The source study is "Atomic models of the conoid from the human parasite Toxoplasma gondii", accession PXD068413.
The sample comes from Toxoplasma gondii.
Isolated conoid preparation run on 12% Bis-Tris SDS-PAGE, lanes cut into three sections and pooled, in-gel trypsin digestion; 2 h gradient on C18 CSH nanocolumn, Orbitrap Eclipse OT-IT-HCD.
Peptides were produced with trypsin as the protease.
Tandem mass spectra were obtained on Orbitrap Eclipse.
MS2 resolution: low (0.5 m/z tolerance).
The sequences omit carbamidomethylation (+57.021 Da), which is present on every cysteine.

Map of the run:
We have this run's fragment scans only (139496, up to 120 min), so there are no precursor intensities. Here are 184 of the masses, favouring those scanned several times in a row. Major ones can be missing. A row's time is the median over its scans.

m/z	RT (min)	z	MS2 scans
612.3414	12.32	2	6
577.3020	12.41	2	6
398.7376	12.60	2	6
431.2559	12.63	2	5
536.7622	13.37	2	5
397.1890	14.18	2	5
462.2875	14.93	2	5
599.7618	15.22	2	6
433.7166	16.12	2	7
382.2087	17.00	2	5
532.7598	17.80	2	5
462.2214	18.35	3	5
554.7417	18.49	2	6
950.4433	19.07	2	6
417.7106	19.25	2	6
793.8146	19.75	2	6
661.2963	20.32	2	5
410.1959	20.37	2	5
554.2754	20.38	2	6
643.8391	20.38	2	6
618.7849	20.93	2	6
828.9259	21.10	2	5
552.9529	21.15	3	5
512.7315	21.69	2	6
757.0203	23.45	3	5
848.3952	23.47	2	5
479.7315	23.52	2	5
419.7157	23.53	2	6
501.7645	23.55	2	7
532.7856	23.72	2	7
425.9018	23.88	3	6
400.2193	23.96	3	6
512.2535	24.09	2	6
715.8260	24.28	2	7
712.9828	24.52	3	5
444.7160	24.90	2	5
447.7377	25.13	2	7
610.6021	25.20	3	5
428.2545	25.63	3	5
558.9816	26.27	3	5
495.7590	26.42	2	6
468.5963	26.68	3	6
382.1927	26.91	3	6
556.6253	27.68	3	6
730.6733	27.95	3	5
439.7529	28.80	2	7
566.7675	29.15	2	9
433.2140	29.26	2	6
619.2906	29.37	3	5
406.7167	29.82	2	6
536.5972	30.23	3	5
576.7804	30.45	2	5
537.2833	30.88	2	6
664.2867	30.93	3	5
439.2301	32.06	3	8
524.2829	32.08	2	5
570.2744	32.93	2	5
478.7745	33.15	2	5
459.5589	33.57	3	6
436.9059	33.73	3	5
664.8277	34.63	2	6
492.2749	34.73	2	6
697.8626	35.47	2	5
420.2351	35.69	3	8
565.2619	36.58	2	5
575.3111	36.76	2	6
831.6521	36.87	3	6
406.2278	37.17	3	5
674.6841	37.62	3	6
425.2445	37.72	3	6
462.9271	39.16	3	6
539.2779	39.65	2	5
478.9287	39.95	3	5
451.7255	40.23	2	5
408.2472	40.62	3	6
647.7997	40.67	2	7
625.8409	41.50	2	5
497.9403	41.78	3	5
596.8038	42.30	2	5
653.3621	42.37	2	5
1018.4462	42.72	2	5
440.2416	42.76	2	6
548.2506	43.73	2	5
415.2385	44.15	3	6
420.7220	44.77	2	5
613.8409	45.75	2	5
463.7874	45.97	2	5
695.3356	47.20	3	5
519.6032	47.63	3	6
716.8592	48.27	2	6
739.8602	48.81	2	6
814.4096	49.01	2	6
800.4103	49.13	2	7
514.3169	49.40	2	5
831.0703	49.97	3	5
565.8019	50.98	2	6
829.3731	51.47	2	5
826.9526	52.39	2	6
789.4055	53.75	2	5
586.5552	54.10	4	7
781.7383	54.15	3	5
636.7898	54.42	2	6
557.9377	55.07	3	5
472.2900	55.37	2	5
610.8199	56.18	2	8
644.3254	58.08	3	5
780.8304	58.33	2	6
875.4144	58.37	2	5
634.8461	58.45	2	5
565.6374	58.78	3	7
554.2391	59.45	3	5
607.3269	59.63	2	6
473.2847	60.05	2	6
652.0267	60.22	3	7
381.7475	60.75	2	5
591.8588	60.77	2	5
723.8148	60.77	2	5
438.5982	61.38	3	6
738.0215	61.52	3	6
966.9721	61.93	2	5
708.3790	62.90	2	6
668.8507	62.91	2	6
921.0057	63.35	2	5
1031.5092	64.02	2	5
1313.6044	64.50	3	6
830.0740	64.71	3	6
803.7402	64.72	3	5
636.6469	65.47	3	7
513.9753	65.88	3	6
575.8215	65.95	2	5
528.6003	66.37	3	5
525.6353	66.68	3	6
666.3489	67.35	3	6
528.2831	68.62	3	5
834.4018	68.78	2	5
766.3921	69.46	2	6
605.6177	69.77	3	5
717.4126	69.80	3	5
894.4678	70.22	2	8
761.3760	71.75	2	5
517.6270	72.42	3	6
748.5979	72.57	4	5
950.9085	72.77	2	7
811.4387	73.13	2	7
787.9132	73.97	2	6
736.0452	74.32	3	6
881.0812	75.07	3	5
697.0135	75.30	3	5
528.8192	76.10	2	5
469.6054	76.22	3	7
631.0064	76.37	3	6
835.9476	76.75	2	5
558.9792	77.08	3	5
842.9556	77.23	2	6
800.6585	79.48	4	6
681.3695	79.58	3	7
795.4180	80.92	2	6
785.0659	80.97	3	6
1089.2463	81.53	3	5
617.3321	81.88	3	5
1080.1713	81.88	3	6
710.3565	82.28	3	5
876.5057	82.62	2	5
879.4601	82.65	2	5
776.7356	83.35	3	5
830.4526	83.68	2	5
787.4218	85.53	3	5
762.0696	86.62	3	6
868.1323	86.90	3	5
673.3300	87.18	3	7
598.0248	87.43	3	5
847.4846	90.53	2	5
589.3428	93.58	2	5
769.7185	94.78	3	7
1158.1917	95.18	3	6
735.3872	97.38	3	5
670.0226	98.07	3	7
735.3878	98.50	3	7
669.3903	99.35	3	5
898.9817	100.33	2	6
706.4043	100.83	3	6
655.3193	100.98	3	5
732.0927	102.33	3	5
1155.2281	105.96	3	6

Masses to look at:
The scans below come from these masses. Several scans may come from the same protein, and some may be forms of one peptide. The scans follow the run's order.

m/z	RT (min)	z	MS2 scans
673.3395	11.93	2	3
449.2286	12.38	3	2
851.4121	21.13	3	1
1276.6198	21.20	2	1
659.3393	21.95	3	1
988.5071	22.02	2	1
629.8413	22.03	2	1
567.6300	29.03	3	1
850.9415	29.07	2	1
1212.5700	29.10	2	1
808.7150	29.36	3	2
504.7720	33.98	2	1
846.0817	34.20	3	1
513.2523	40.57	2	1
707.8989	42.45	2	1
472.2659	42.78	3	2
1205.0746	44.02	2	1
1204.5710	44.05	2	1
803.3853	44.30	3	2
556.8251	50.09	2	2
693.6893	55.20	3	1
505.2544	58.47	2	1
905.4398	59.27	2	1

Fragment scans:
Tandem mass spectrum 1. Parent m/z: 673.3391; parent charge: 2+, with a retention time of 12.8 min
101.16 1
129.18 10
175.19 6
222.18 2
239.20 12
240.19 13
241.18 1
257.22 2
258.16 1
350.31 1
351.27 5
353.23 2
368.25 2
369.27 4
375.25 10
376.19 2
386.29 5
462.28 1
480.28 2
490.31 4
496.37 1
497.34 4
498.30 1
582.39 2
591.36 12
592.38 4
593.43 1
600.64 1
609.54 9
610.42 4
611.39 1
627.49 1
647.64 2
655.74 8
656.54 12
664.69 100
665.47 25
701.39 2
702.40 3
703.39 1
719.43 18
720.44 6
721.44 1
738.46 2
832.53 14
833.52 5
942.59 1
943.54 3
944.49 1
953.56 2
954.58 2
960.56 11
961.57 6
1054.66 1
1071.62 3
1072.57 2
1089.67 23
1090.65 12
Peak labels:
* 175.19 = y1
* 375.25 = y3
* 490.31 = y4
* 591.36 = y5
* 719.43 = y6
* 832.53 = y7
* 960.56 = y8
* 1089.67 = y9
* 609.54 = y10 2+
* 386.29 = b3
* 702.40 = y6-NH3
* 351.27 = y6-H2O 2+
* 1071.62 = y9-H2O
* 239.20 = b2-H2O
* 240.19 = b2-NH3
* 369.27 = b3-NH3
* 497.34 = b4-NH3
* 664.69 = precursor-H2O 2+
* 376.19 = y3 M+1
* 498.30 = b4-NH3 M+1
* 592.38 = y5 M+1
* 703.39 = y6-NH3 M+1
* 720.44 = y6 M+1
* 833.52 = y7 M+1
* 961.57 = y8 M+1
* 1090.65 = y9 M+1
Candidate sequences: {"QKEQLQTDAER": 0.99}
Source protein: Uncharacterized protein (TGRH88_031650, A0A7J6KA61)

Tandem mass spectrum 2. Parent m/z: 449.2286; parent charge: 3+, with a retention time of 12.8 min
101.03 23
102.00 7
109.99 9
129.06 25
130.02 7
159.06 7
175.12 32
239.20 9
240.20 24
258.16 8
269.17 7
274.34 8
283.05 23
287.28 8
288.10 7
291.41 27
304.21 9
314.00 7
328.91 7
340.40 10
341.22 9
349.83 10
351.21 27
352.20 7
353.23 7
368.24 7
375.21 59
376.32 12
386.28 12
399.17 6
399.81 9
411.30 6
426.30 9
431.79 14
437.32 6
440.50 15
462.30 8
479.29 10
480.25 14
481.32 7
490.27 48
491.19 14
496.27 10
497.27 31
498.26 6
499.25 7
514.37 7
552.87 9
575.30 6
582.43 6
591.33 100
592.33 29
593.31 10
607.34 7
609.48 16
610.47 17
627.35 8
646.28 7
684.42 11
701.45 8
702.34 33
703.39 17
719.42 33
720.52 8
Same neutral mass as scan 1, in a different charge state and at about the same time. Shared peaks include that scan's b3, y1, y3, y4, y5, y6 and y10 2+.
Peak labels:
* 175.12 = y1
* 304.21 = y2
* 375.21 = y3
* 490.27 = y4
* 591.33 = y5
* 719.42 = y6
* 609.48 = y10 2+
* 386.28 = b3
* 514.37 = b4
* 627.35 = b5
* 239.20 = b2-H2O
* 240.20 = b2-NH3
* 368.24 = b3-H2O
* 496.27 = b4-H2O
* 497.27 = b4-NH3
* 101.03 = a1
* 376.32 = y3 M+1
* 491.19 = y4 M+1
* 498.26 = b4-NH3 M+1
* 592.33 = y5 M+1
* 720.52 = y6 M+1
Candidate sequences: {"QKEQLQTDAER": 0.99}
Source protein: Uncharacterized protein (TGRH88_031650, A0A7J6KA61)

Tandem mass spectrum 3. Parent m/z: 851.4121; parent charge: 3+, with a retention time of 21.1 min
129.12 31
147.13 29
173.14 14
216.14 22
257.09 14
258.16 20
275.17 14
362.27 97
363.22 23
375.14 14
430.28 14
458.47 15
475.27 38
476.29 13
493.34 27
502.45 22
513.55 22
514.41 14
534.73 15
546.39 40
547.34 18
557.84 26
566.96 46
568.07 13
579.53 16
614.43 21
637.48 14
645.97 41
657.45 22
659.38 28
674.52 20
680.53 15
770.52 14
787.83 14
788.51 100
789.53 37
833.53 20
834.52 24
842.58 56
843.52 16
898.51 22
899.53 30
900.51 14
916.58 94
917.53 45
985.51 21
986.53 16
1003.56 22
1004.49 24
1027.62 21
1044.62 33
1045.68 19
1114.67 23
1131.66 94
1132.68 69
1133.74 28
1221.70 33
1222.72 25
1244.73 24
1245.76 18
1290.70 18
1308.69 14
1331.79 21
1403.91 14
Peak labels:
* 147.13 = y1
* 275.17 = y2
* 362.27 = y3
* 475.27 = y4
* 546.39 = y5
* 674.52 = y6
* 788.51 = y7
* 916.58 = y8
* 1044.62 = y9
* 1131.66 = y10
* 1244.73 = y11
* 1331.79 = y12
* 430.28 = b4
* 659.38 = b6
* 1003.56 = b9
* 502.45 = b9 2+
* 1221.70 = b11
* 1308.69 = b12
* 129.12 = y1-H2O
* 1027.62 = y9-NH3
* 1114.67 = y10-NH3
* 985.51 = b9-H2O
* 645.97 = b12-H2O 2+
* 657.45 = y6-NH3 or y12-H2O 2+
* 770.52 = y7-H2O or b7-H2O
* 898.51 = b8-H2O or y8-H2O
* 899.53 = b8-NH3 or y8-NH3
* 363.22 = y3 M+1
* 476.29 = y4 M+1
* 547.34 = y5 M+1
* 789.53 = y7 M+1
* 917.53 = y8 M+1
* 1045.68 = y9 M+1
* 1132.68 = y10 M+1
* 1222.72 = b11 M+1
* 1245.76 = y11 M+1
Candidate sequences: {"KATETQEQSM[+15.9949]ASLSQQNQALSQK": 0.99}
Source protein: Uncharacterized protein (TGRH88_031650, A0A7J6KA61)

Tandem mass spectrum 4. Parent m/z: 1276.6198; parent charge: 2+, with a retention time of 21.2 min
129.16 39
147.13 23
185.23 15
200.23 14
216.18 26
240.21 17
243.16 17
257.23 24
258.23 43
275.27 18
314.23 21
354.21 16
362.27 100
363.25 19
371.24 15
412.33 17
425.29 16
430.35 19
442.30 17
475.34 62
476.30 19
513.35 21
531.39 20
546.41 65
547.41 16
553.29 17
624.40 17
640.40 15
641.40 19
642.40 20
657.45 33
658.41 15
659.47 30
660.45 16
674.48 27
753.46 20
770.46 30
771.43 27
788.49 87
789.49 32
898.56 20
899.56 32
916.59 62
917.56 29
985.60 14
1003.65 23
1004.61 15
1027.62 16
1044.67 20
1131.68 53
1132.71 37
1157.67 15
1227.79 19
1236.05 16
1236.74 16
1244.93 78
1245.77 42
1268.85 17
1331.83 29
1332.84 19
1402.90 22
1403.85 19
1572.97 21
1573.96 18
The same neutral mass as scan 3, in a different charge state and at about the same time. Recurring here: that scan's y4, y5, y6, y8, y9, y10, y11 and y12.
Peak labels:
* 147.13 = y1
* 275.27 = y2
* 362.27 = y3
* 475.34 = y4
* 546.41 = y5
* 674.48 = y6
* 916.59 = y8
* 1044.67 = y9
* 1131.68 = y10
* 1244.93 = y11
* 1331.83 = y12
* 1402.90 = y13
* 200.23 = b2
* 430.35 = b4
* 531.39 = b5
* 659.47 = b6
* 1003.65 = b9
* 129.16 = y1-H2O
* 257.23 = y2-H2O
* 258.23 = y2-NH3
* 1027.62 = y9-NH3
* 1227.79 = y11-NH3
* 412.33 = b4-H2O
* 513.35 = b5-H2O
* 641.40 = b6-H2O
* 642.40 = b6-NH3
* 770.46 = b7-H2O
* 985.60 = b9-H2O
* 657.45 = y6-NH3 or y12-H2O 2+
* 788.49 = y7 or b7
* 898.56 = b8-H2O or y8-H2O
* 899.56 = b8-NH3 or y8-NH3
* 363.25 = y3 M+1
* 476.30 = y4 M+1
* 547.41 = y5 M+1
* 660.45 = b6 M+1
* 917.56 = y8 M+1
* 1004.61 = b9 M+1
* 1132.71 = y10 M+1
* 1245.77 = y11 M+1
* 1332.84 = y12 M+1
* 1403.85 = y13 M+1
Candidate sequences: {"KATETQEQSM[+15.9949]ASLSQQNQALSQK": 0.99}
Source protein: Uncharacterized protein (TGRH88_031650, A0A7J6KA61)

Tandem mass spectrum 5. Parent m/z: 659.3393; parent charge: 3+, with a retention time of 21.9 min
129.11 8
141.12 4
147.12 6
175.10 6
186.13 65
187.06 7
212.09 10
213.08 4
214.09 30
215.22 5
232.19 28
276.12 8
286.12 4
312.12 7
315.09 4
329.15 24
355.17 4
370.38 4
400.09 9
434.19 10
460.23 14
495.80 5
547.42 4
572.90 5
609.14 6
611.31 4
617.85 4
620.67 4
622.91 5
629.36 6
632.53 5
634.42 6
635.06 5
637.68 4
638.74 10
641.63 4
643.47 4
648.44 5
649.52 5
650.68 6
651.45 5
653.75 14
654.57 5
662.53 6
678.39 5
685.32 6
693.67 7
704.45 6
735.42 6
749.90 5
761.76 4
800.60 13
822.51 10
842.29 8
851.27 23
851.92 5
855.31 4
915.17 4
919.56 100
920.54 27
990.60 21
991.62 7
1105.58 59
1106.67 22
Peak labels:
* 147.12 = y1
* 704.45 = y6
* 572.90 = y10 2+
* 629.36 = y11 2+
* 749.90 = y13 2+
* 800.60 = y14 2+
* 851.27 = y15 2+
* 915.17 = y16 2+
* 276.12 = b2
* 129.11 = y1-H2O
* 460.23 = b4-H2O
* 653.75 = precursor-H2O 3+
Candidate sequences: {"M[+15.9949]KTTLQLVQGRPCDNAK": 0.99}
Source protein: Uncharacterized protein (TGRH88_031650, A0A7J6KA61)

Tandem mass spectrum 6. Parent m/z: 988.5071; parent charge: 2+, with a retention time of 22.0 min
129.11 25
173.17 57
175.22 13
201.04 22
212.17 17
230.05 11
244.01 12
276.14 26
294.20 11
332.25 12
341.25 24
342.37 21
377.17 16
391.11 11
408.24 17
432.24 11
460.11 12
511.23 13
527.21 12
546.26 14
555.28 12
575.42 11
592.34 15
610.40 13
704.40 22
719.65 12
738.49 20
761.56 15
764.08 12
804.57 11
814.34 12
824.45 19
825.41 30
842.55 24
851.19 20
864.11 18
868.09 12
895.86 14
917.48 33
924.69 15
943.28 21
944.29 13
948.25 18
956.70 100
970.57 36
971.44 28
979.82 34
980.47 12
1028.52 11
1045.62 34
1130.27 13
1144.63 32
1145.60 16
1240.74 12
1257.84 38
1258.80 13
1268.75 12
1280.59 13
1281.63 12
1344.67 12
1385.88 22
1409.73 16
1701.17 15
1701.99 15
The same neutral mass as scan 5, in a different charge state and at about the same time. Shared peaks include scan 5's b2, y6 and y15 2+.
Peak labels:
* 332.25 = y3
* 704.40 = y6
* 917.48 = y8
* 1045.62 = y9
* 1144.63 = y10
* 1257.84 = y11
* 1385.88 = y12
* 1701.17 = y15
* 851.19 = y15 2+
* 276.14 = b2
* 377.17 = b3
* 719.65 = b6
* 129.11 = y1-H2O
* 1028.52 = y9-NH3
* 1240.74 = y11-NH3
* 460.11 = b4-H2O
* 804.57 = a7
* 979.82 = precursor-H2O 2+
* 1145.60 = y10 M+1
* 1258.80 = y11 M+1
* 1701.99 = y15 M+1
Candidate sequences: {"M[+15.9949]KTTLQLVQGRPCDNAK": 0.99}
Source protein: Uncharacterized protein (TGRH88_031650, A0A7J6KA61)

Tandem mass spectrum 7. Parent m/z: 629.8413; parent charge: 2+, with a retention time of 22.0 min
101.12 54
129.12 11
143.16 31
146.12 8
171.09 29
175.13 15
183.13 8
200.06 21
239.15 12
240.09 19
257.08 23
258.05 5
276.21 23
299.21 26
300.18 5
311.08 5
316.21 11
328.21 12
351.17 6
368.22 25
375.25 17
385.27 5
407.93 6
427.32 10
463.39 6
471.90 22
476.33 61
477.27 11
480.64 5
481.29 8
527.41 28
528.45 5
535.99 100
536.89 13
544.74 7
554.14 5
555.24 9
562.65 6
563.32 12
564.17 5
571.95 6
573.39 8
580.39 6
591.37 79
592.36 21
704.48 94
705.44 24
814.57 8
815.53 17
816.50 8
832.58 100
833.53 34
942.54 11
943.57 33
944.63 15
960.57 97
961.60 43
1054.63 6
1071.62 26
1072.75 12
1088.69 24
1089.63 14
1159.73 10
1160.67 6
Peak labels:
* 175.13 = y1
* 276.21 = y2
* 375.25 = y3
* 476.33 = y4
* 591.37 = y5
* 704.48 = y6
* 832.58 = y7
* 960.57 = y8
* 1088.69 = y9
* 1159.73 = y10
* 580.39 = y10 2+
* 171.09 = b2
* 299.21 = b3
* 427.32 = b4
* 555.24 = b5
* 573.39 = y5-H2O
* 814.57 = y7-H2O
* 815.53 = y7-NH3
* 407.93 = y7-H2O 2+
* 942.54 = y8-H2O
* 943.57 = y8-NH3
* 471.90 = y8-H2O 2+
* 1071.62 = y9-NH3
* 535.99 = y9-H2O 2+
* 143.16 = a2
* 477.27 = y4 M+1
* 592.36 = y5 M+1
* 705.44 = y6 M+1
* 816.50 = y7-NH3 M+1
* 833.53 = y7 M+1
* 944.63 = y8-NH3 M+1
* 961.60 = y8 M+1
* 1072.75 = y9-NH3 M+1
* 1089.63 = y9 M+1
* 1160.67 = y10 M+1
Candidate sequences: {"VAQQQLDTVTR": 0.99}
Source protein: Uncharacterized protein (TGRH88_031650, A0A7J6KA61)

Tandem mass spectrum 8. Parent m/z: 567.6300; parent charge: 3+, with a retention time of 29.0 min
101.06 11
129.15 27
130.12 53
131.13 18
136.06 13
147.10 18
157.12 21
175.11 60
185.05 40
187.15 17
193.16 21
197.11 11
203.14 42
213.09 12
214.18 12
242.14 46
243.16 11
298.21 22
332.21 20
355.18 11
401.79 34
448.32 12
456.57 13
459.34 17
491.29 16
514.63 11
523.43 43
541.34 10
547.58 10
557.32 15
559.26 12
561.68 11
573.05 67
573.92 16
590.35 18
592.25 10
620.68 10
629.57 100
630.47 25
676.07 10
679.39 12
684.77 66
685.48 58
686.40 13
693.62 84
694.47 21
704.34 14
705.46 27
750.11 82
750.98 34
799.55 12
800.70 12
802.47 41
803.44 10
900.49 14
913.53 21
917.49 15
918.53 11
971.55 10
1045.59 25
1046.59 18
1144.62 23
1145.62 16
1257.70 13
Compared with scan 5, the neutral mass is about 275.13 Da lighter. The peaks in common include scan 5's y1, y6, y10 2+, y11 2+, y13 2+ and y14 2+.
Peak labels:
* 147.10 = y1
* 332.21 = y3
* 704.34 = y6
* 917.49 = y8
* 459.34 = y8 2+
* 1045.59 = y9
* 523.43 = y9 2+
* 1144.62 = y10
* 573.05 = y10 2+
* 1257.70 = y11
* 629.57 = y11 2+
* 693.62 = y12 2+
* 750.11 = y13 2+
* 800.70 = y14 2+
* 203.14 = b2
* 557.32 = b5
* 685.48 = b12 2+
* 129.15 = y1-H2O
* 130.12 = y1-NH3
* 590.35 = y5-NH3
* 185.05 = b2-H2O
* 298.21 = b3-H2O
* 175.11 = a2
* 561.68 = precursor-H2O 3+
* 918.53 = y8 M+1
* 1046.59 = y9 M+1
* 1145.62 = y10 M+1
Candidate sequences: {"TTLQLVQGRPCDNAK": 0.99}
Source protein: Uncharacterized protein (TGRH88_031650, A0A7J6KA61)

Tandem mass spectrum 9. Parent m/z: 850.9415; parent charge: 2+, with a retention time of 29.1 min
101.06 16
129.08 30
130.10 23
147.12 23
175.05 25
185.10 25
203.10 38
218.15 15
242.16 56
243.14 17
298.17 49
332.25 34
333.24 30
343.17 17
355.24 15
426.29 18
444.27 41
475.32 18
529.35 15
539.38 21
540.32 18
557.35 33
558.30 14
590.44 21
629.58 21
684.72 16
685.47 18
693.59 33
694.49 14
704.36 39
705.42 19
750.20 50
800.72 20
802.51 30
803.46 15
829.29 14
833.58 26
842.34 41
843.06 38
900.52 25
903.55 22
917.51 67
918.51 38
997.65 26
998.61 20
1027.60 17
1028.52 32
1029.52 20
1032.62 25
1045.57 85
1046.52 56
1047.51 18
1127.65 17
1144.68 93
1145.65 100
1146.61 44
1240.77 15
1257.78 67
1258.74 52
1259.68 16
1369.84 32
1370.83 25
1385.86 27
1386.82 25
Same neutral mass as scan 8, in a different charge state and at about the same time. The peaks in common include that scan's y8, y9, y10, y11, y11 2+, y12 2+, y13 2+ and y14 2+.
Peak labels:
* 147.12 = y1
* 218.15 = y2
* 332.25 = y3
* 704.36 = y6
* 917.51 = y8
* 1045.57 = y9
* 1144.68 = y10
* 1257.78 = y11
* 629.58 = y11 2+
* 1385.86 = y12
* 693.59 = y12 2+
* 750.20 = y13 2+
* 800.72 = y14 2+
* 203.10 = b2
* 444.27 = b4
* 557.35 = b5
* 997.65 = b9
* 1369.84 = b12
* 685.47 = b12 2+
* 129.08 = y1-H2O
* 900.52 = y8-NH3
* 1027.60 = y9-H2O
* 1127.65 = y10-NH3
* 1240.77 = y11-NH3
* 185.10 = b2-H2O
* 298.17 = b3-H2O
* 426.29 = b4-H2O
* 539.38 = b5-H2O
* 175.05 = a2
* 529.35 = a5
* 842.34 = precursor-H2O 2+
* 558.30 = b5 M+1
* 705.42 = y6 M+1
* 918.51 = y8 M+1
* 998.61 = b9 M+1
* 1046.52 = y9 M+1
* 1258.74 = y11 M+1
* 1370.83 = b12 M+1
* 1386.82 = y12 M+1
Candidate sequences: {"TTLQLVQGRPCDNAK": 0.99}
Source protein: Uncharacterized protein (TGRH88_031650, A0A7J6KA61)

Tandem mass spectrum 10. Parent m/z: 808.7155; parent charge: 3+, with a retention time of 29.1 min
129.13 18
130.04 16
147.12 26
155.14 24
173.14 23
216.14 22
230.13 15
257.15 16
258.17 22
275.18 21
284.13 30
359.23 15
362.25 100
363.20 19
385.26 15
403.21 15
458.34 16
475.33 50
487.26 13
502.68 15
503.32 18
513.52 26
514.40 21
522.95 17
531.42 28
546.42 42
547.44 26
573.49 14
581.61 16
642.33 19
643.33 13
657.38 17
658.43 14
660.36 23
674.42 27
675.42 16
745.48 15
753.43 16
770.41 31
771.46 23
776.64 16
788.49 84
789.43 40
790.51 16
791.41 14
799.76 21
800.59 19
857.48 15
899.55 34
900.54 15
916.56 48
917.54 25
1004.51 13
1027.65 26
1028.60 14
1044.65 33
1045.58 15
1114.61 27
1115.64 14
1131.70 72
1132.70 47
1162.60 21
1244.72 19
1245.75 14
Against scan 3, this peptide measures about 128.09 Da lighter. Recurring here: scan 3's y4, y5, y6, y7, y8, y9, y10 and y11. Moved by the same mass: that scan's b6 to 531.42 (b5 here).
Peak labels:
* 147.12 = y1
* 275.18 = y2
* 362.25 = y3
* 475.33 = y4
* 546.42 = y5
* 674.42 = y6
* 788.49 = y7
* 916.56 = y8
* 1044.65 = y9
* 522.95 = y9 2+
* 1131.70 = y10
* 1244.72 = y11
* 173.14 = b2
* 403.21 = b4
* 531.42 = b5
* 660.36 = b6
* 129.13 = y1-H2O
* 258.17 = y2-NH3
* 458.34 = y4-NH3
* 899.55 = y8-NH3
* 1114.61 = y10-NH3
* 155.14 = b2-H2O
* 284.13 = b3-H2O
* 385.26 = b4-H2O
* 642.33 = b6-H2O
* 770.41 = b7-H2O
* 857.48 = b8-H2O
* 1004.51 = b9-H2O
* 503.32 = a5
* 657.38 = y6-NH3 or y12-H2O 2+
* 363.20 = y3 M+1
* 789.43 = y7 M+1
* 900.54 = y8-NH3 M+1
* 917.54 = y8 M+1
* 1045.58 = y9 M+1
* 1115.64 = y10-NH3 M+1
* 1132.70 = y10 M+1
* 1245.75 = y11 M+1
Candidate sequences: {"ATETQEQSM[+15.9949]ASLSQQNQALSQK": 0.99}
Source protein: Uncharacterized protein (TGRH88_031650, A0A7J6KA61)

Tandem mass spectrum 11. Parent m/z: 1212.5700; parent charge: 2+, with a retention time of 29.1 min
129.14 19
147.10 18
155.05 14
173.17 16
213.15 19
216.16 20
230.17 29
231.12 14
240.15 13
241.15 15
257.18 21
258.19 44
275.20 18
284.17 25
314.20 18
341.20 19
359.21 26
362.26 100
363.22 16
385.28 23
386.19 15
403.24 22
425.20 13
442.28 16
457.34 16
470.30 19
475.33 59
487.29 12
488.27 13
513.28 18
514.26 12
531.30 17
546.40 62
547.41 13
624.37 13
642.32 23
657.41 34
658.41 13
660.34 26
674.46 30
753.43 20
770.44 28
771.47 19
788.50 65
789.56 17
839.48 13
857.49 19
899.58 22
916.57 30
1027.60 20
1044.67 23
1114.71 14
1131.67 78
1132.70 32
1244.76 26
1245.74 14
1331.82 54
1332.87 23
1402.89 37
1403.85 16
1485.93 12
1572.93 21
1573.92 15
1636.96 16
The same neutral mass as scan 10, at another charge and at about the same time. Recurring here: that scan's y4, y5, y6, y7, y8, y9, y10 and y11.
Peak labels:
* 147.10 = y1
* 275.20 = y2
* 362.26 = y3
* 475.33 = y4
* 546.40 = y5
* 674.46 = y6
* 788.50 = y7
* 916.57 = y8
* 1044.67 = y9
* 1131.67 = y10
* 1244.76 = y11
* 1331.82 = y12
* 1402.89 = y13
* 1636.96 = y15
* 173.17 = b2
* 403.24 = b4
* 531.30 = b5
* 660.34 = b6
* 129.14 = y1-H2O
* 257.18 = y2-H2O
* 258.19 = y2-NH3
* 457.34 = y4-H2O
* 899.58 = y8-NH3
* 1027.60 = y9-NH3
* 1114.71 = y10-NH3
* 284.17 = b3-H2O
* 385.28 = b4-H2O
* 513.28 = b5-H2O
* 642.32 = b6-H2O
* 770.44 = b7-H2O
* 857.49 = b8-H2O
* 657.41 = y6-NH3 or y12-H2O 2+
* 363.22 = y3 M+1
* 547.41 = y5 M+1
* 789.56 = y7 M+1
* 1132.70 = y10 M+1
* 1245.74 = y11 M+1
* 1332.87 = y12 M+1
* 1403.85 = y13 M+1
Candidate sequences: {"ATETQEQSM[+15.9949]ASLSQQNQALSQK": 0.99}
Source protein: Uncharacterized protein (TGRH88_031650, A0A7J6KA61)

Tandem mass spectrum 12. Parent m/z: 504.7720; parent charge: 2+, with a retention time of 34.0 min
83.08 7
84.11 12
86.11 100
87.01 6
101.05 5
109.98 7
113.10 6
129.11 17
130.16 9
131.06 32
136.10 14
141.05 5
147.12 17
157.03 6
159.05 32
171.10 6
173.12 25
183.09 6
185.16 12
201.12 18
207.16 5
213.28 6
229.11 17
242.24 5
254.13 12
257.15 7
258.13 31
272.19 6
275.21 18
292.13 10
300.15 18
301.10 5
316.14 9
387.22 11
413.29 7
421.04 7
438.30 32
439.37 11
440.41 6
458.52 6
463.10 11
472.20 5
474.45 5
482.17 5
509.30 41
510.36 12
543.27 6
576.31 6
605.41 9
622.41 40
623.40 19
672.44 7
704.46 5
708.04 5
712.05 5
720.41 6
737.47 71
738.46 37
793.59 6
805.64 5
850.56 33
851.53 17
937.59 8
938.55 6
Peak labels:
* 147.12 = y1
* 275.21 = y2
* 438.30 = y3
* 509.30 = y4
* 622.41 = y5
* 737.47 = y6
* 850.56 = y7
* 937.59 = y8
* 159.05 = b2
* 272.19 = b3
* 387.22 = b4
* 129.11 = y1-H2O
* 257.15 = y2-H2O
* 605.41 = y5-NH3
* 720.41 = y6-NH3
* 141.05 = b2-H2O
* 254.13 = b3-H2O
* 131.06 = a2
* 86.11 = imm(L/I)
* 136.10 = imm(Y)
* 439.37 = y3 M+1
* 510.36 = y4 M+1
* 623.40 = y5 M+1
* 738.46 = y6 M+1
* 851.53 = y7 M+1
Candidate sequences: {"ASLDLAYQK": 0.99}
Source protein: Uncharacterized protein (TGRH88_031650, A0A7J6KA61)

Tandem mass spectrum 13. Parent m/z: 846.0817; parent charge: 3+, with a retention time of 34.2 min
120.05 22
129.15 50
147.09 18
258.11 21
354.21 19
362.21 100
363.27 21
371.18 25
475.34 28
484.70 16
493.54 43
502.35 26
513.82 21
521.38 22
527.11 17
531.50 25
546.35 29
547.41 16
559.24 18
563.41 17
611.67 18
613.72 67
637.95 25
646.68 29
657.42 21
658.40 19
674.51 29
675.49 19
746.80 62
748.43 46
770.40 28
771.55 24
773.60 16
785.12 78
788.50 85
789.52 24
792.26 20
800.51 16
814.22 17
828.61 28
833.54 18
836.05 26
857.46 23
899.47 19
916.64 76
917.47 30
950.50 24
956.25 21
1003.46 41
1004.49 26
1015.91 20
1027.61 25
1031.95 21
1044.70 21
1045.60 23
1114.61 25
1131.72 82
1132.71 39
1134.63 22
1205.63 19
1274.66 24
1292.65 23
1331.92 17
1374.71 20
Compared with scan 3, this peptide measures about 15.99 Da lighter. The peaks in common include that scan's y3, y4, y5, y6, y8, y9, y10 and y12. Moved by the same mass: scan 3's b11 to 1205.63, b12 to 1292.65.
Peak labels:
* 147.09 = y1
* 362.21 = y3
* 475.34 = y4
* 546.35 = y5
* 674.51 = y6
* 916.64 = y8
* 1044.70 = y9
* 1131.72 = y10
* 1331.92 = y12
* 531.50 = b5
* 502.35 = b9 2+
* 1134.63 = b10
* 1205.63 = b11
* 1292.65 = b12
* 746.80 = b14 2+
* 1031.95 = b19 2+
* 129.15 = y1-H2O
* 1027.61 = y9-NH3
* 1114.61 = y10-NH3
* 1274.66 = b12-H2O
* 637.95 = b12-H2O 2+
* 657.42 = y6-NH3 or y12-H2O 2+
* 770.40 = b7-H2O or y7-H2O
* 788.50 = y7 or b7
* 899.47 = b8-NH3 or y8-NH3
* 1003.46 = b9 or y18 2+
* 363.27 = y3 M+1
* 917.47 = y8 M+1
* 1132.71 = y10 M+1
Candidate sequences: {"KATETQEQSMASLSQQNQALSQK": 0.99}
Source protein: Uncharacterized protein (TGRH88_031650, A0A7J6KA61)

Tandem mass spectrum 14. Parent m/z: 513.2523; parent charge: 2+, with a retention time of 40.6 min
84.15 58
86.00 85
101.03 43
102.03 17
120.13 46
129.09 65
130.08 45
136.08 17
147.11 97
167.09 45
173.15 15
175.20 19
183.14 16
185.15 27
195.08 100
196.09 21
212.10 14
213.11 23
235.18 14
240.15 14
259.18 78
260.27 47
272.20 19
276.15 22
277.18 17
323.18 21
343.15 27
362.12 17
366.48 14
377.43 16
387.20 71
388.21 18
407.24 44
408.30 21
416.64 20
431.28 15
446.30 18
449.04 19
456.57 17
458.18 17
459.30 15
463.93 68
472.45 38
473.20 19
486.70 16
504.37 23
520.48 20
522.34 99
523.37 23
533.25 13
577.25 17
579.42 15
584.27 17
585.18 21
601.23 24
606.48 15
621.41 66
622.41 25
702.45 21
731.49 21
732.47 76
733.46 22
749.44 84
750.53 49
Peak labels:
* 147.11 = y1
* 260.27 = y2
* 407.24 = y3
* 522.34 = y4
* 621.41 = y5
* 749.44 = y6
* 129.09 = y1-H2O
* 731.49 = y6-H2O
* 259.18 = b2-H2O
* 387.20 = b3-H2O
* 601.23 = b5-H2O
* 86.00 = imm(L/I)
* 120.13 = imm(F)
* 523.37 = y4 M+1
* 622.41 = y5 M+1
* 750.53 = y6 M+1
Candidate sequences: {"EM[+15.9949]QVDFLK": 0.99}
Source protein: Uncharacterized protein (TGRH88_031650, A0A7J6KA61)

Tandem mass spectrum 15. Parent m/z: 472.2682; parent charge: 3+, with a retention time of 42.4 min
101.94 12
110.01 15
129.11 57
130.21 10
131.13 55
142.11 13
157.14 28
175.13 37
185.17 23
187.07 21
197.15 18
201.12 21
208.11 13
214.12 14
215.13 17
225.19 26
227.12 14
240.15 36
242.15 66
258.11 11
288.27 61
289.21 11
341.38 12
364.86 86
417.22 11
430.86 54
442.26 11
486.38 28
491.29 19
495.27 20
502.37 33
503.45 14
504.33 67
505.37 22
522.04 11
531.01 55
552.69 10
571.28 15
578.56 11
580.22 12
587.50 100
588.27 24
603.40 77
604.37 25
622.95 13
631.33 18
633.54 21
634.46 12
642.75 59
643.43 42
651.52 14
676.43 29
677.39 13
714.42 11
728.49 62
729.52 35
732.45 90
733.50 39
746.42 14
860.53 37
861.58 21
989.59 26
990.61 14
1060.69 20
Peak labels:
* 175.13 = y1
* 288.27 = y2
* 417.22 = y3
* 504.33 = y4
* 603.40 = y5
* 732.45 = y6
* 860.53 = y7
* 430.86 = y7 2+
* 989.59 = y8
* 495.27 = y8 2+
* 1060.69 = y9
* 531.01 = y9 2+
* 587.50 = y10 2+
* 651.52 = y11 2+
* 242.15 = b2
* 157.14 = y1-H2O
* 714.42 = y6-H2O
* 578.56 = y10-H2O 2+
* 225.19 = b2-NH3
* 486.38 = y8-H2O 2+ or y4-H2O
* 505.37 = y4 M+1
* 604.37 = y5 M+1
* 733.50 = y6 M+1
* 861.58 = y7 M+1
* 990.61 = y8 M+1
Candidate sequences: {"LQLAEKEVSELR": 0.99}
Source protein: Uncharacterized protein (TGRH88_031650, A0A7J6KA61)

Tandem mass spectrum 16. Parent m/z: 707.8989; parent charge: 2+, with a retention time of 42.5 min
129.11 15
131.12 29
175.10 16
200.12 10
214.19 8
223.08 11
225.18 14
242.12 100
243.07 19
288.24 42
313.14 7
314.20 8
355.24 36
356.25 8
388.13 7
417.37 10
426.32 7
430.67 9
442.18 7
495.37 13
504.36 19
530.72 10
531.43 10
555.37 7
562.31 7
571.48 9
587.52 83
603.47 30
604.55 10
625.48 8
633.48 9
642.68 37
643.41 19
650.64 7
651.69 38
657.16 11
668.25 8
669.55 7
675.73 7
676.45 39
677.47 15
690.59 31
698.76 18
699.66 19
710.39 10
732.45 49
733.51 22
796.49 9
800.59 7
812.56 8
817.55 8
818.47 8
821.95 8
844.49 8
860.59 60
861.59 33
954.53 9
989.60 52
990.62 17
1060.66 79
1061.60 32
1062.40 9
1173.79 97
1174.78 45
The same neutral mass as scan 15, in a different charge state and at about the same time. Shared peaks include scan 15's y5, y6, y7, y8, y8 2+, y9, y10 2+ and y11 2+.
Peak labels:
* 175.10 = y1
* 288.24 = y2
* 417.37 = y3
* 504.36 = y4
* 603.47 = y5
* 732.45 = y6
* 860.59 = y7
* 989.60 = y8
* 495.37 = y8 2+
* 1060.66 = y9
* 1173.79 = y10
* 587.52 = y10 2+
* 651.69 = y11 2+
* 242.12 = b2
* 355.24 = b3
* 426.32 = b4
* 555.37 = b5
* 812.56 = b7
* 225.18 = b2-NH3
* 214.19 = a2
* 356.25 = b3 M+1
* 604.55 = y5 M+1
* 733.51 = y6 M+1
* 861.59 = y7 M+1
* 990.62 = y8 M+1
* 1061.60 = y9 M+1
* 1174.78 = y10 M+1
Candidate sequences: {"LQLAEKEVSELR": 0.99}
Source protein: Uncharacterized protein (TGRH88_031650, A0A7J6KA61)

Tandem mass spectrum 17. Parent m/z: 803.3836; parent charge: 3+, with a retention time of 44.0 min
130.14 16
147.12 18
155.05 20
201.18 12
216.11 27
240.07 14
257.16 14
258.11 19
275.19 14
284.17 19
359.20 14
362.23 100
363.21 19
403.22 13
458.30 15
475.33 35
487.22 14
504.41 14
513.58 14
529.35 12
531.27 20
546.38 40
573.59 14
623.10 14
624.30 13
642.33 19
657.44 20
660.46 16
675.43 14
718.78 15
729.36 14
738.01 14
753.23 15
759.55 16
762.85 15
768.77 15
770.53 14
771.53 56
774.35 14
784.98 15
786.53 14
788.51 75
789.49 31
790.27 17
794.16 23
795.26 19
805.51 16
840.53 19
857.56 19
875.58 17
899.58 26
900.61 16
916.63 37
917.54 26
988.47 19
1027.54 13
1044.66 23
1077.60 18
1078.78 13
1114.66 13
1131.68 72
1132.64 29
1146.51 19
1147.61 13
Relative to scan 10, this peptide measures about 16.00 Da lighter. Shared peaks include scan 10's y2, y3, y4, y5, y7, y8, y9 and y10.
Peak labels:
* 147.12 = y1
* 275.19 = y2
* 362.23 = y3
* 475.33 = y4
* 546.38 = y5
* 788.51 = y7
* 916.63 = y8
* 1044.66 = y9
* 1131.68 = y10
* 623.10 = y11 2+
* 403.22 = b4
* 531.27 = b5
* 660.46 = b6
* 1077.60 = b10
* 130.14 = y1-NH3
* 458.30 = y4-NH3
* 529.35 = y5-NH3
* 770.53 = y7-H2O
* 899.58 = y8-NH3
* 1114.66 = y10-NH3
* 284.17 = b3-H2O
* 642.33 = b6-H2O
* 988.47 = b9-H2O
* 1146.51 = b11-H2O
* 738.01 = b14-H2O 2+
* 657.44 = y6-NH3 or y12-H2O 2+
* 363.21 = y3 M+1
* 789.49 = y7 M+1
* 900.61 = y8-NH3 M+1
* 917.54 = y8 M+1
* 1078.78 = b10 M+1
* 1132.64 = y10 M+1
* 1147.61 = b11-H2O M+1
Candidate sequences: {"ATETQEQSMASLSQQNQALSQK": 0.99}
Source protein: Uncharacterized protein (TGRH88_031650, A0A7J6KA61)

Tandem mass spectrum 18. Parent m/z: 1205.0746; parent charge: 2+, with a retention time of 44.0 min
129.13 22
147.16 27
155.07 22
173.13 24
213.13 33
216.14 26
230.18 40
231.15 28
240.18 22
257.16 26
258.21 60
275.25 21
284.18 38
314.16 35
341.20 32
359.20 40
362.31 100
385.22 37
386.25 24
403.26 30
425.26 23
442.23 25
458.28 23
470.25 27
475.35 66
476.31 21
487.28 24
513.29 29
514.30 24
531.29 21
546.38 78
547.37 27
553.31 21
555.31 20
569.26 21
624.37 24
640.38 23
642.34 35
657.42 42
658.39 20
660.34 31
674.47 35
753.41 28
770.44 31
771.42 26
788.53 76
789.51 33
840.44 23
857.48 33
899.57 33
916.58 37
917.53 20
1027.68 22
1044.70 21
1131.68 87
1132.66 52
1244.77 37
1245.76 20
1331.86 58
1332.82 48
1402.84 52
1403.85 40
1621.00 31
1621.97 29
Peak labels:
* 147.16 = y1
* 275.25 = y2
* 362.31 = y3
* 475.35 = y4
* 546.38 = y5
* 674.47 = y6
* 788.53 = y7
* 916.58 = y8
* 1044.70 = y9
* 1131.68 = y10
* 1244.77 = y11
* 1331.86 = y12
* 1402.84 = y13
* 1621.00 = y15
* 173.13 = b2
* 403.26 = b4
* 531.29 = b5
* 660.34 = b6
* 129.13 = y1-H2O
* 257.16 = y2-H2O
* 258.21 = y2-NH3
* 458.28 = y4-NH3
* 899.57 = y8-NH3
* 1027.68 = y9-NH3
* 155.07 = b2-H2O
* 284.18 = b3-H2O
* 385.22 = b4-H2O
* 513.29 = b5-H2O
* 642.34 = b6-H2O
* 770.44 = b7-H2O
* 857.48 = b8-H2O
* 657.42 = y6-NH3 or y12-H2O 2+
* 476.31 = y4 M+1
* 547.37 = y5 M+1
* 789.51 = y7 M+1
* 917.53 = y8 M+1
* 1132.66 = y10 M+1
* 1245.76 = y11 M+1
* 1332.82 = y12 M+1
* 1403.85 = y13 M+1
* 1621.97 = y15 M+1
Candidate sequences: {"ATETQEQSMASLSQQNQALSQK at M+1": 0.99}
Source protein: Uncharacterized protein (TGRH88_031650, A0A7J6KA61)

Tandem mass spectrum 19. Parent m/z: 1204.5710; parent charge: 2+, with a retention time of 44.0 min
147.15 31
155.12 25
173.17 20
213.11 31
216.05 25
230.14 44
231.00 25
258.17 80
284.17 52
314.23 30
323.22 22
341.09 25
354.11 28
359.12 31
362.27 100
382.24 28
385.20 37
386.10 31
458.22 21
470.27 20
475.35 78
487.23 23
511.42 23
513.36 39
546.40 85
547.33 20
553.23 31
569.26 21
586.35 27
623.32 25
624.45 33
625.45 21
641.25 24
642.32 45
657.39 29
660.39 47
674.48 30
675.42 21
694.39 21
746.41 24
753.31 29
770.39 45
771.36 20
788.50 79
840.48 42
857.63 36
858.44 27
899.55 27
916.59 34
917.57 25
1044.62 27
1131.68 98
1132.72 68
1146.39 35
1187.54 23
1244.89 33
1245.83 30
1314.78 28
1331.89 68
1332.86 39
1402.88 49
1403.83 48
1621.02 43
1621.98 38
Same neutral mass as scan 17, in a different charge state and at about the same time. Shared peaks include that scan's y1, y3, y4, y5, y7, y8, y9 and y10.
Peak labels:
* 147.15 = y1
* 362.27 = y3
* 475.35 = y4
* 546.40 = y5
* 674.48 = y6
* 788.50 = y7
* 916.59 = y8
* 1044.62 = y9
* 1131.68 = y10
* 1244.89 = y11
* 1331.89 = y12
* 1402.88 = y13
* 1621.02 = y15
* 173.17 = b2
* 660.39 = b6
* 899.55 = y8-NH3
* 1314.78 = y12-NH3
* 155.12 = b2-H2O
* 284.17 = b3-H2O
* 385.20 = b4-H2O
* 513.36 = b5-H2O
* 642.32 = b6-H2O
* 770.39 = b7-H2O
* 657.39 = y6-NH3 or y12-H2O 2+
* 547.33 = y5 M+1
* 917.57 = y8 M+1
* 1132.72 = y10 M+1
* 1245.83 = y11 M+1
* 1332.86 = y12 M+1
* 1403.83 = y13 M+1
* 1621.98 = y15 M+1
Candidate sequences: {"ATETQEQSMASLSQQNQALSQK": 0.99}
Source protein: Uncharacterized protein (TGRH88_031650, A0A7J6KA61)

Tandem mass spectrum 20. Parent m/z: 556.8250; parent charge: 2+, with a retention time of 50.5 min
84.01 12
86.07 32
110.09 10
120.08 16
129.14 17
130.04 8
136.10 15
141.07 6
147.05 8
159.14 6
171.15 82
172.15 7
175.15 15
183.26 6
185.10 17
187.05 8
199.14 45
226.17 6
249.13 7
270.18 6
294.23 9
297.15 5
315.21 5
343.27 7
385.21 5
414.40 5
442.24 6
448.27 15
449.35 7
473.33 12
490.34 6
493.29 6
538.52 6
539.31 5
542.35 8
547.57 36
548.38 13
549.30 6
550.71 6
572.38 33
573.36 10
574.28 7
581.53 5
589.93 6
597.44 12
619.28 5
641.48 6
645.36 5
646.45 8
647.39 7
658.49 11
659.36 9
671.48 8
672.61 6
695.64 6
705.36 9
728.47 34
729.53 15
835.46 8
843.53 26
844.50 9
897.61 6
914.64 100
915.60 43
Peak labels:
* 175.15 = y1
* 473.33 = y4
* 572.38 = y5
* 671.48 = y6
* 728.47 = y7
* 843.53 = y8
* 914.64 = y9
* 199.14 = b2
* 385.21 = b4
* 442.24 = b5
* 171.15 = a2
* 547.57 = precursor-H2O 2+
* 86.07 = imm(L/I)
* 573.36 = y5 M+1
* 729.53 = y7 M+1
* 844.50 = y8 M+1
* 915.60 = y9 M+1
Candidate sequences: {"VVADGVVNALR": 0.99}
Source protein: Uncharacterized protein (TGRH88_031650, A0A7J6KA61)

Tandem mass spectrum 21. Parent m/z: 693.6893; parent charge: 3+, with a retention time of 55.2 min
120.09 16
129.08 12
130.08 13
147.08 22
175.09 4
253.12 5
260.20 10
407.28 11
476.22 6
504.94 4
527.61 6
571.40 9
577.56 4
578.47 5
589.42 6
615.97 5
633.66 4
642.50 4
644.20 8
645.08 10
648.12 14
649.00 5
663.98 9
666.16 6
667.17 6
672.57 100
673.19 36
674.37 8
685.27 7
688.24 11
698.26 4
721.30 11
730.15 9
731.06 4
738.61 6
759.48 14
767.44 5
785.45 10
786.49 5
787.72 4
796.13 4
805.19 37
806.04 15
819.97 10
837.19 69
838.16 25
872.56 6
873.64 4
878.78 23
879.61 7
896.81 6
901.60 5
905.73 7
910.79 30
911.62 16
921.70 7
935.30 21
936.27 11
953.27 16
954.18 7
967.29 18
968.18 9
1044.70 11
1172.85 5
Relative to scan 14, the neutral mass is about 1053.56 Da heavier. Recurring here: that scan's y1, y2 and y3.
Peak labels:
* 147.08 = y1
* 260.20 = y2
* 407.28 = y3
* 648.12 = y10 2+
* 905.73 = y15 2+
* 785.45 = b7
* 666.16 = b11 2+
* 730.15 = b12 2+
* 837.19 = b14 2+
* 910.79 = b15 2+
* 967.29 = b16 2+
* 645.08 = b16 3+
* 129.08 = y1-H2O
* 130.08 = y1-NH3
* 253.12 = b2-NH3
* 767.44 = b7-H2O
* 901.60 = b15-H2O 2+
* 721.30 = b12-NH3 2+ or b12-H2O 2+
* 120.09 = imm(F)
* 786.49 = b7 M+1
Candidate sequences: {"LRGAEEELREM[+15.9949]QVDFLK": 0.99}
Source protein: Uncharacterized protein (TGRH88_031650, A0A7J6KA61)

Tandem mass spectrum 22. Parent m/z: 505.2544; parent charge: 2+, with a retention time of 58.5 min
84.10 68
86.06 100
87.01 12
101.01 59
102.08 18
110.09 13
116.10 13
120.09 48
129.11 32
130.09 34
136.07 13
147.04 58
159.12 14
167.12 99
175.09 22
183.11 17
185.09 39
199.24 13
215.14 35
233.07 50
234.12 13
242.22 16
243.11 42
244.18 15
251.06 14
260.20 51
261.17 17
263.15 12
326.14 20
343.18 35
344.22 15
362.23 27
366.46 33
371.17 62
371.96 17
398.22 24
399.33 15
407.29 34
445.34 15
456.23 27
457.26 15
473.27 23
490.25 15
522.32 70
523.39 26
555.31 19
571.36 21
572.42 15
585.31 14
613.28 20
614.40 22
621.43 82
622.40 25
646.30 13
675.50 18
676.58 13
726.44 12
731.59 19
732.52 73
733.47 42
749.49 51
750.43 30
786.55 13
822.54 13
Relative to scan 14, this peptide measures about 16.00 Da lighter. The peaks in common include that scan's y1, y2, y3, y4, y5 and y6.
Peak labels:
* 147.04 = y1
* 260.20 = y2
* 407.29 = y3
* 522.32 = y4
* 621.43 = y5
* 749.49 = y6
* 129.11 = y1-H2O
* 242.22 = y2-H2O
* 243.11 = b2-H2O
* 371.17 = b3-H2O
* 585.31 = b5-H2O
* 233.07 = a2
* 86.06 = imm(L/I)
* 120.09 = imm(F)
* 523.39 = y4 M+1
* 622.40 = y5 M+1
Candidate sequences: {"EMQVDFLK": 0.99}
Source protein: Uncharacterized protein (TGRH88_031650, A0A7J6KA61)

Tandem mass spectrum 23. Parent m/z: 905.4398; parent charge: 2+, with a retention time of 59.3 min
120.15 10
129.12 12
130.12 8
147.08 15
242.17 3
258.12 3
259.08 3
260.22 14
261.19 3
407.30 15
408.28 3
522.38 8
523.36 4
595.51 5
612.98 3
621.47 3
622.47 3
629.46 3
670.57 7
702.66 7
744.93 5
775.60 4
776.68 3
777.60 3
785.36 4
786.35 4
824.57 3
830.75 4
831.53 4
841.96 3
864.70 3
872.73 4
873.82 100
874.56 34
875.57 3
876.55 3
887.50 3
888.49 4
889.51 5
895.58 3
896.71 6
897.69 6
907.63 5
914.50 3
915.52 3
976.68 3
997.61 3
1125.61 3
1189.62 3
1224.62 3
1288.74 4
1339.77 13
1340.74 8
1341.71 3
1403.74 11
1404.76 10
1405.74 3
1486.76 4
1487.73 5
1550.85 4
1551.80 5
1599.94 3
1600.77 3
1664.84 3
Compared with scan 21, the neutral mass is about 269.18 Da lighter. Recurring here: that scan's y1, y2 and y3.
Peak labels:
* 147.08 = y1
* 260.22 = y2
* 407.30 = y3
* 522.38 = y4
* 621.47 = y5
* 129.12 = b2
* 258.12 = b3
* 629.46 = b6
* 785.36 = b7
* 914.50 = b8
* 1189.62 = b10
* 1288.74 = b11
* 1403.74 = b12
* 1550.85 = b13
* 242.17 = y2-H2O
* 1664.84 = y13-NH3
* 120.15 = imm(F)
* 408.28 = y3 M+1
* 523.36 = y4 M+1
* 1404.76 = b12 M+1
Candidate sequences: {"GAEEELREM[+15.9949]QVDFLK": 0.99}
Source protein: Uncharacterized protein (TGRH88_031650, A0A7J6KA61)

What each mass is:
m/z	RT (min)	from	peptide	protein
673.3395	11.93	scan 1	QKEQLQTDAER	Uncharacterized protein (A0A7J6KA61)
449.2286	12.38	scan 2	QKEQLQTDAER	Uncharacterized protein (A0A7J6KA61)
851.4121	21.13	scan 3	KATETQEQSM[+15.9949]ASLSQQNQALSQK	Uncharacterized protein (A0A7J6KA61)
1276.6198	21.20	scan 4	KATETQEQSM[+15.9949]ASLSQQNQALSQK	Uncharacterized protein (A0A7J6KA61)
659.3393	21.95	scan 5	M[+15.9949]KTTLQLVQGRPCDNAK	Uncharacterized protein (A0A7J6KA61)
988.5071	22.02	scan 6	M[+15.9949]KTTLQLVQGRPCDNAK	Uncharacterized protein (A0A7J6KA61)
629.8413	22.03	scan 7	VAQQQLDTVTR	Uncharacterized protein (A0A7J6KA61)
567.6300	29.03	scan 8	TTLQLVQGRPCDNAK	Uncharacterized protein (A0A7J6KA61)
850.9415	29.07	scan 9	TTLQLVQGRPCDNAK	Uncharacterized protein (A0A7J6KA61)
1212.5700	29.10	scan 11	ATETQEQSM[+15.9949]ASLSQQNQALSQK	Uncharacterized protein (A0A7J6KA61)
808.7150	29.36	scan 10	ATETQEQSM[+15.9949]ASLSQQNQALSQK	Uncharacterized protein (A0A7J6KA61)
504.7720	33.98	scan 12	ASLDLAYQK	Uncharacterized protein (A0A7J6KA61)
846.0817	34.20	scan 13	KATETQEQSMASLSQQNQALSQK	Uncharacterized protein (A0A7J6KA61)
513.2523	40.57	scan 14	EM[+15.9949]QVDFLK	Uncharacterized protein (A0A7J6KA61)
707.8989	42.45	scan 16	LQLAEKEVSELR	Uncharacterized protein (A0A7J6KA61)
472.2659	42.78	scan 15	LQLAEKEVSELR	Uncharacterized protein (A0A7J6KA61)
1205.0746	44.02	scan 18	ATETQEQSMASLSQQNQALSQK at M+1	Uncharacterized protein (A0A7J6KA61)
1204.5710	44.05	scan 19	ATETQEQSMASLSQQNQALSQK	Uncharacterized protein (A0A7J6KA61)
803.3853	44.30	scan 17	ATETQEQSMASLSQQNQALSQK	Uncharacterized protein (A0A7J6KA61)
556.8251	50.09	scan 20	VVADGVVNALR	Uncharacterized protein (A0A7J6KA61)
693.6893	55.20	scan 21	LRGAEEELREM[+15.9949]QVDFLK	Uncharacterized protein (A0A7J6KA61)
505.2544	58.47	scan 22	EMQVDFLK	Uncharacterized protein (A0A7J6KA61)
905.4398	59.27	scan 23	GAEEELREM[+15.9949]QVDFLK	Uncharacterized protein (A0A7J6KA61)

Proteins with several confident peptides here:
- Scans 1, 2, 3, 4, 5, 6, 7, 8, 9, 10, 11, 12, 13, 14, 15, 16, 17, 18, 19, 20, 21, 22 and 23: 12 peptides of Uncharacterized protein (TGRH88_031650, A0A7J6KA61). These scans cover residues 475-486, 494-502, 520-586 and 593-615 of its 1232 residues.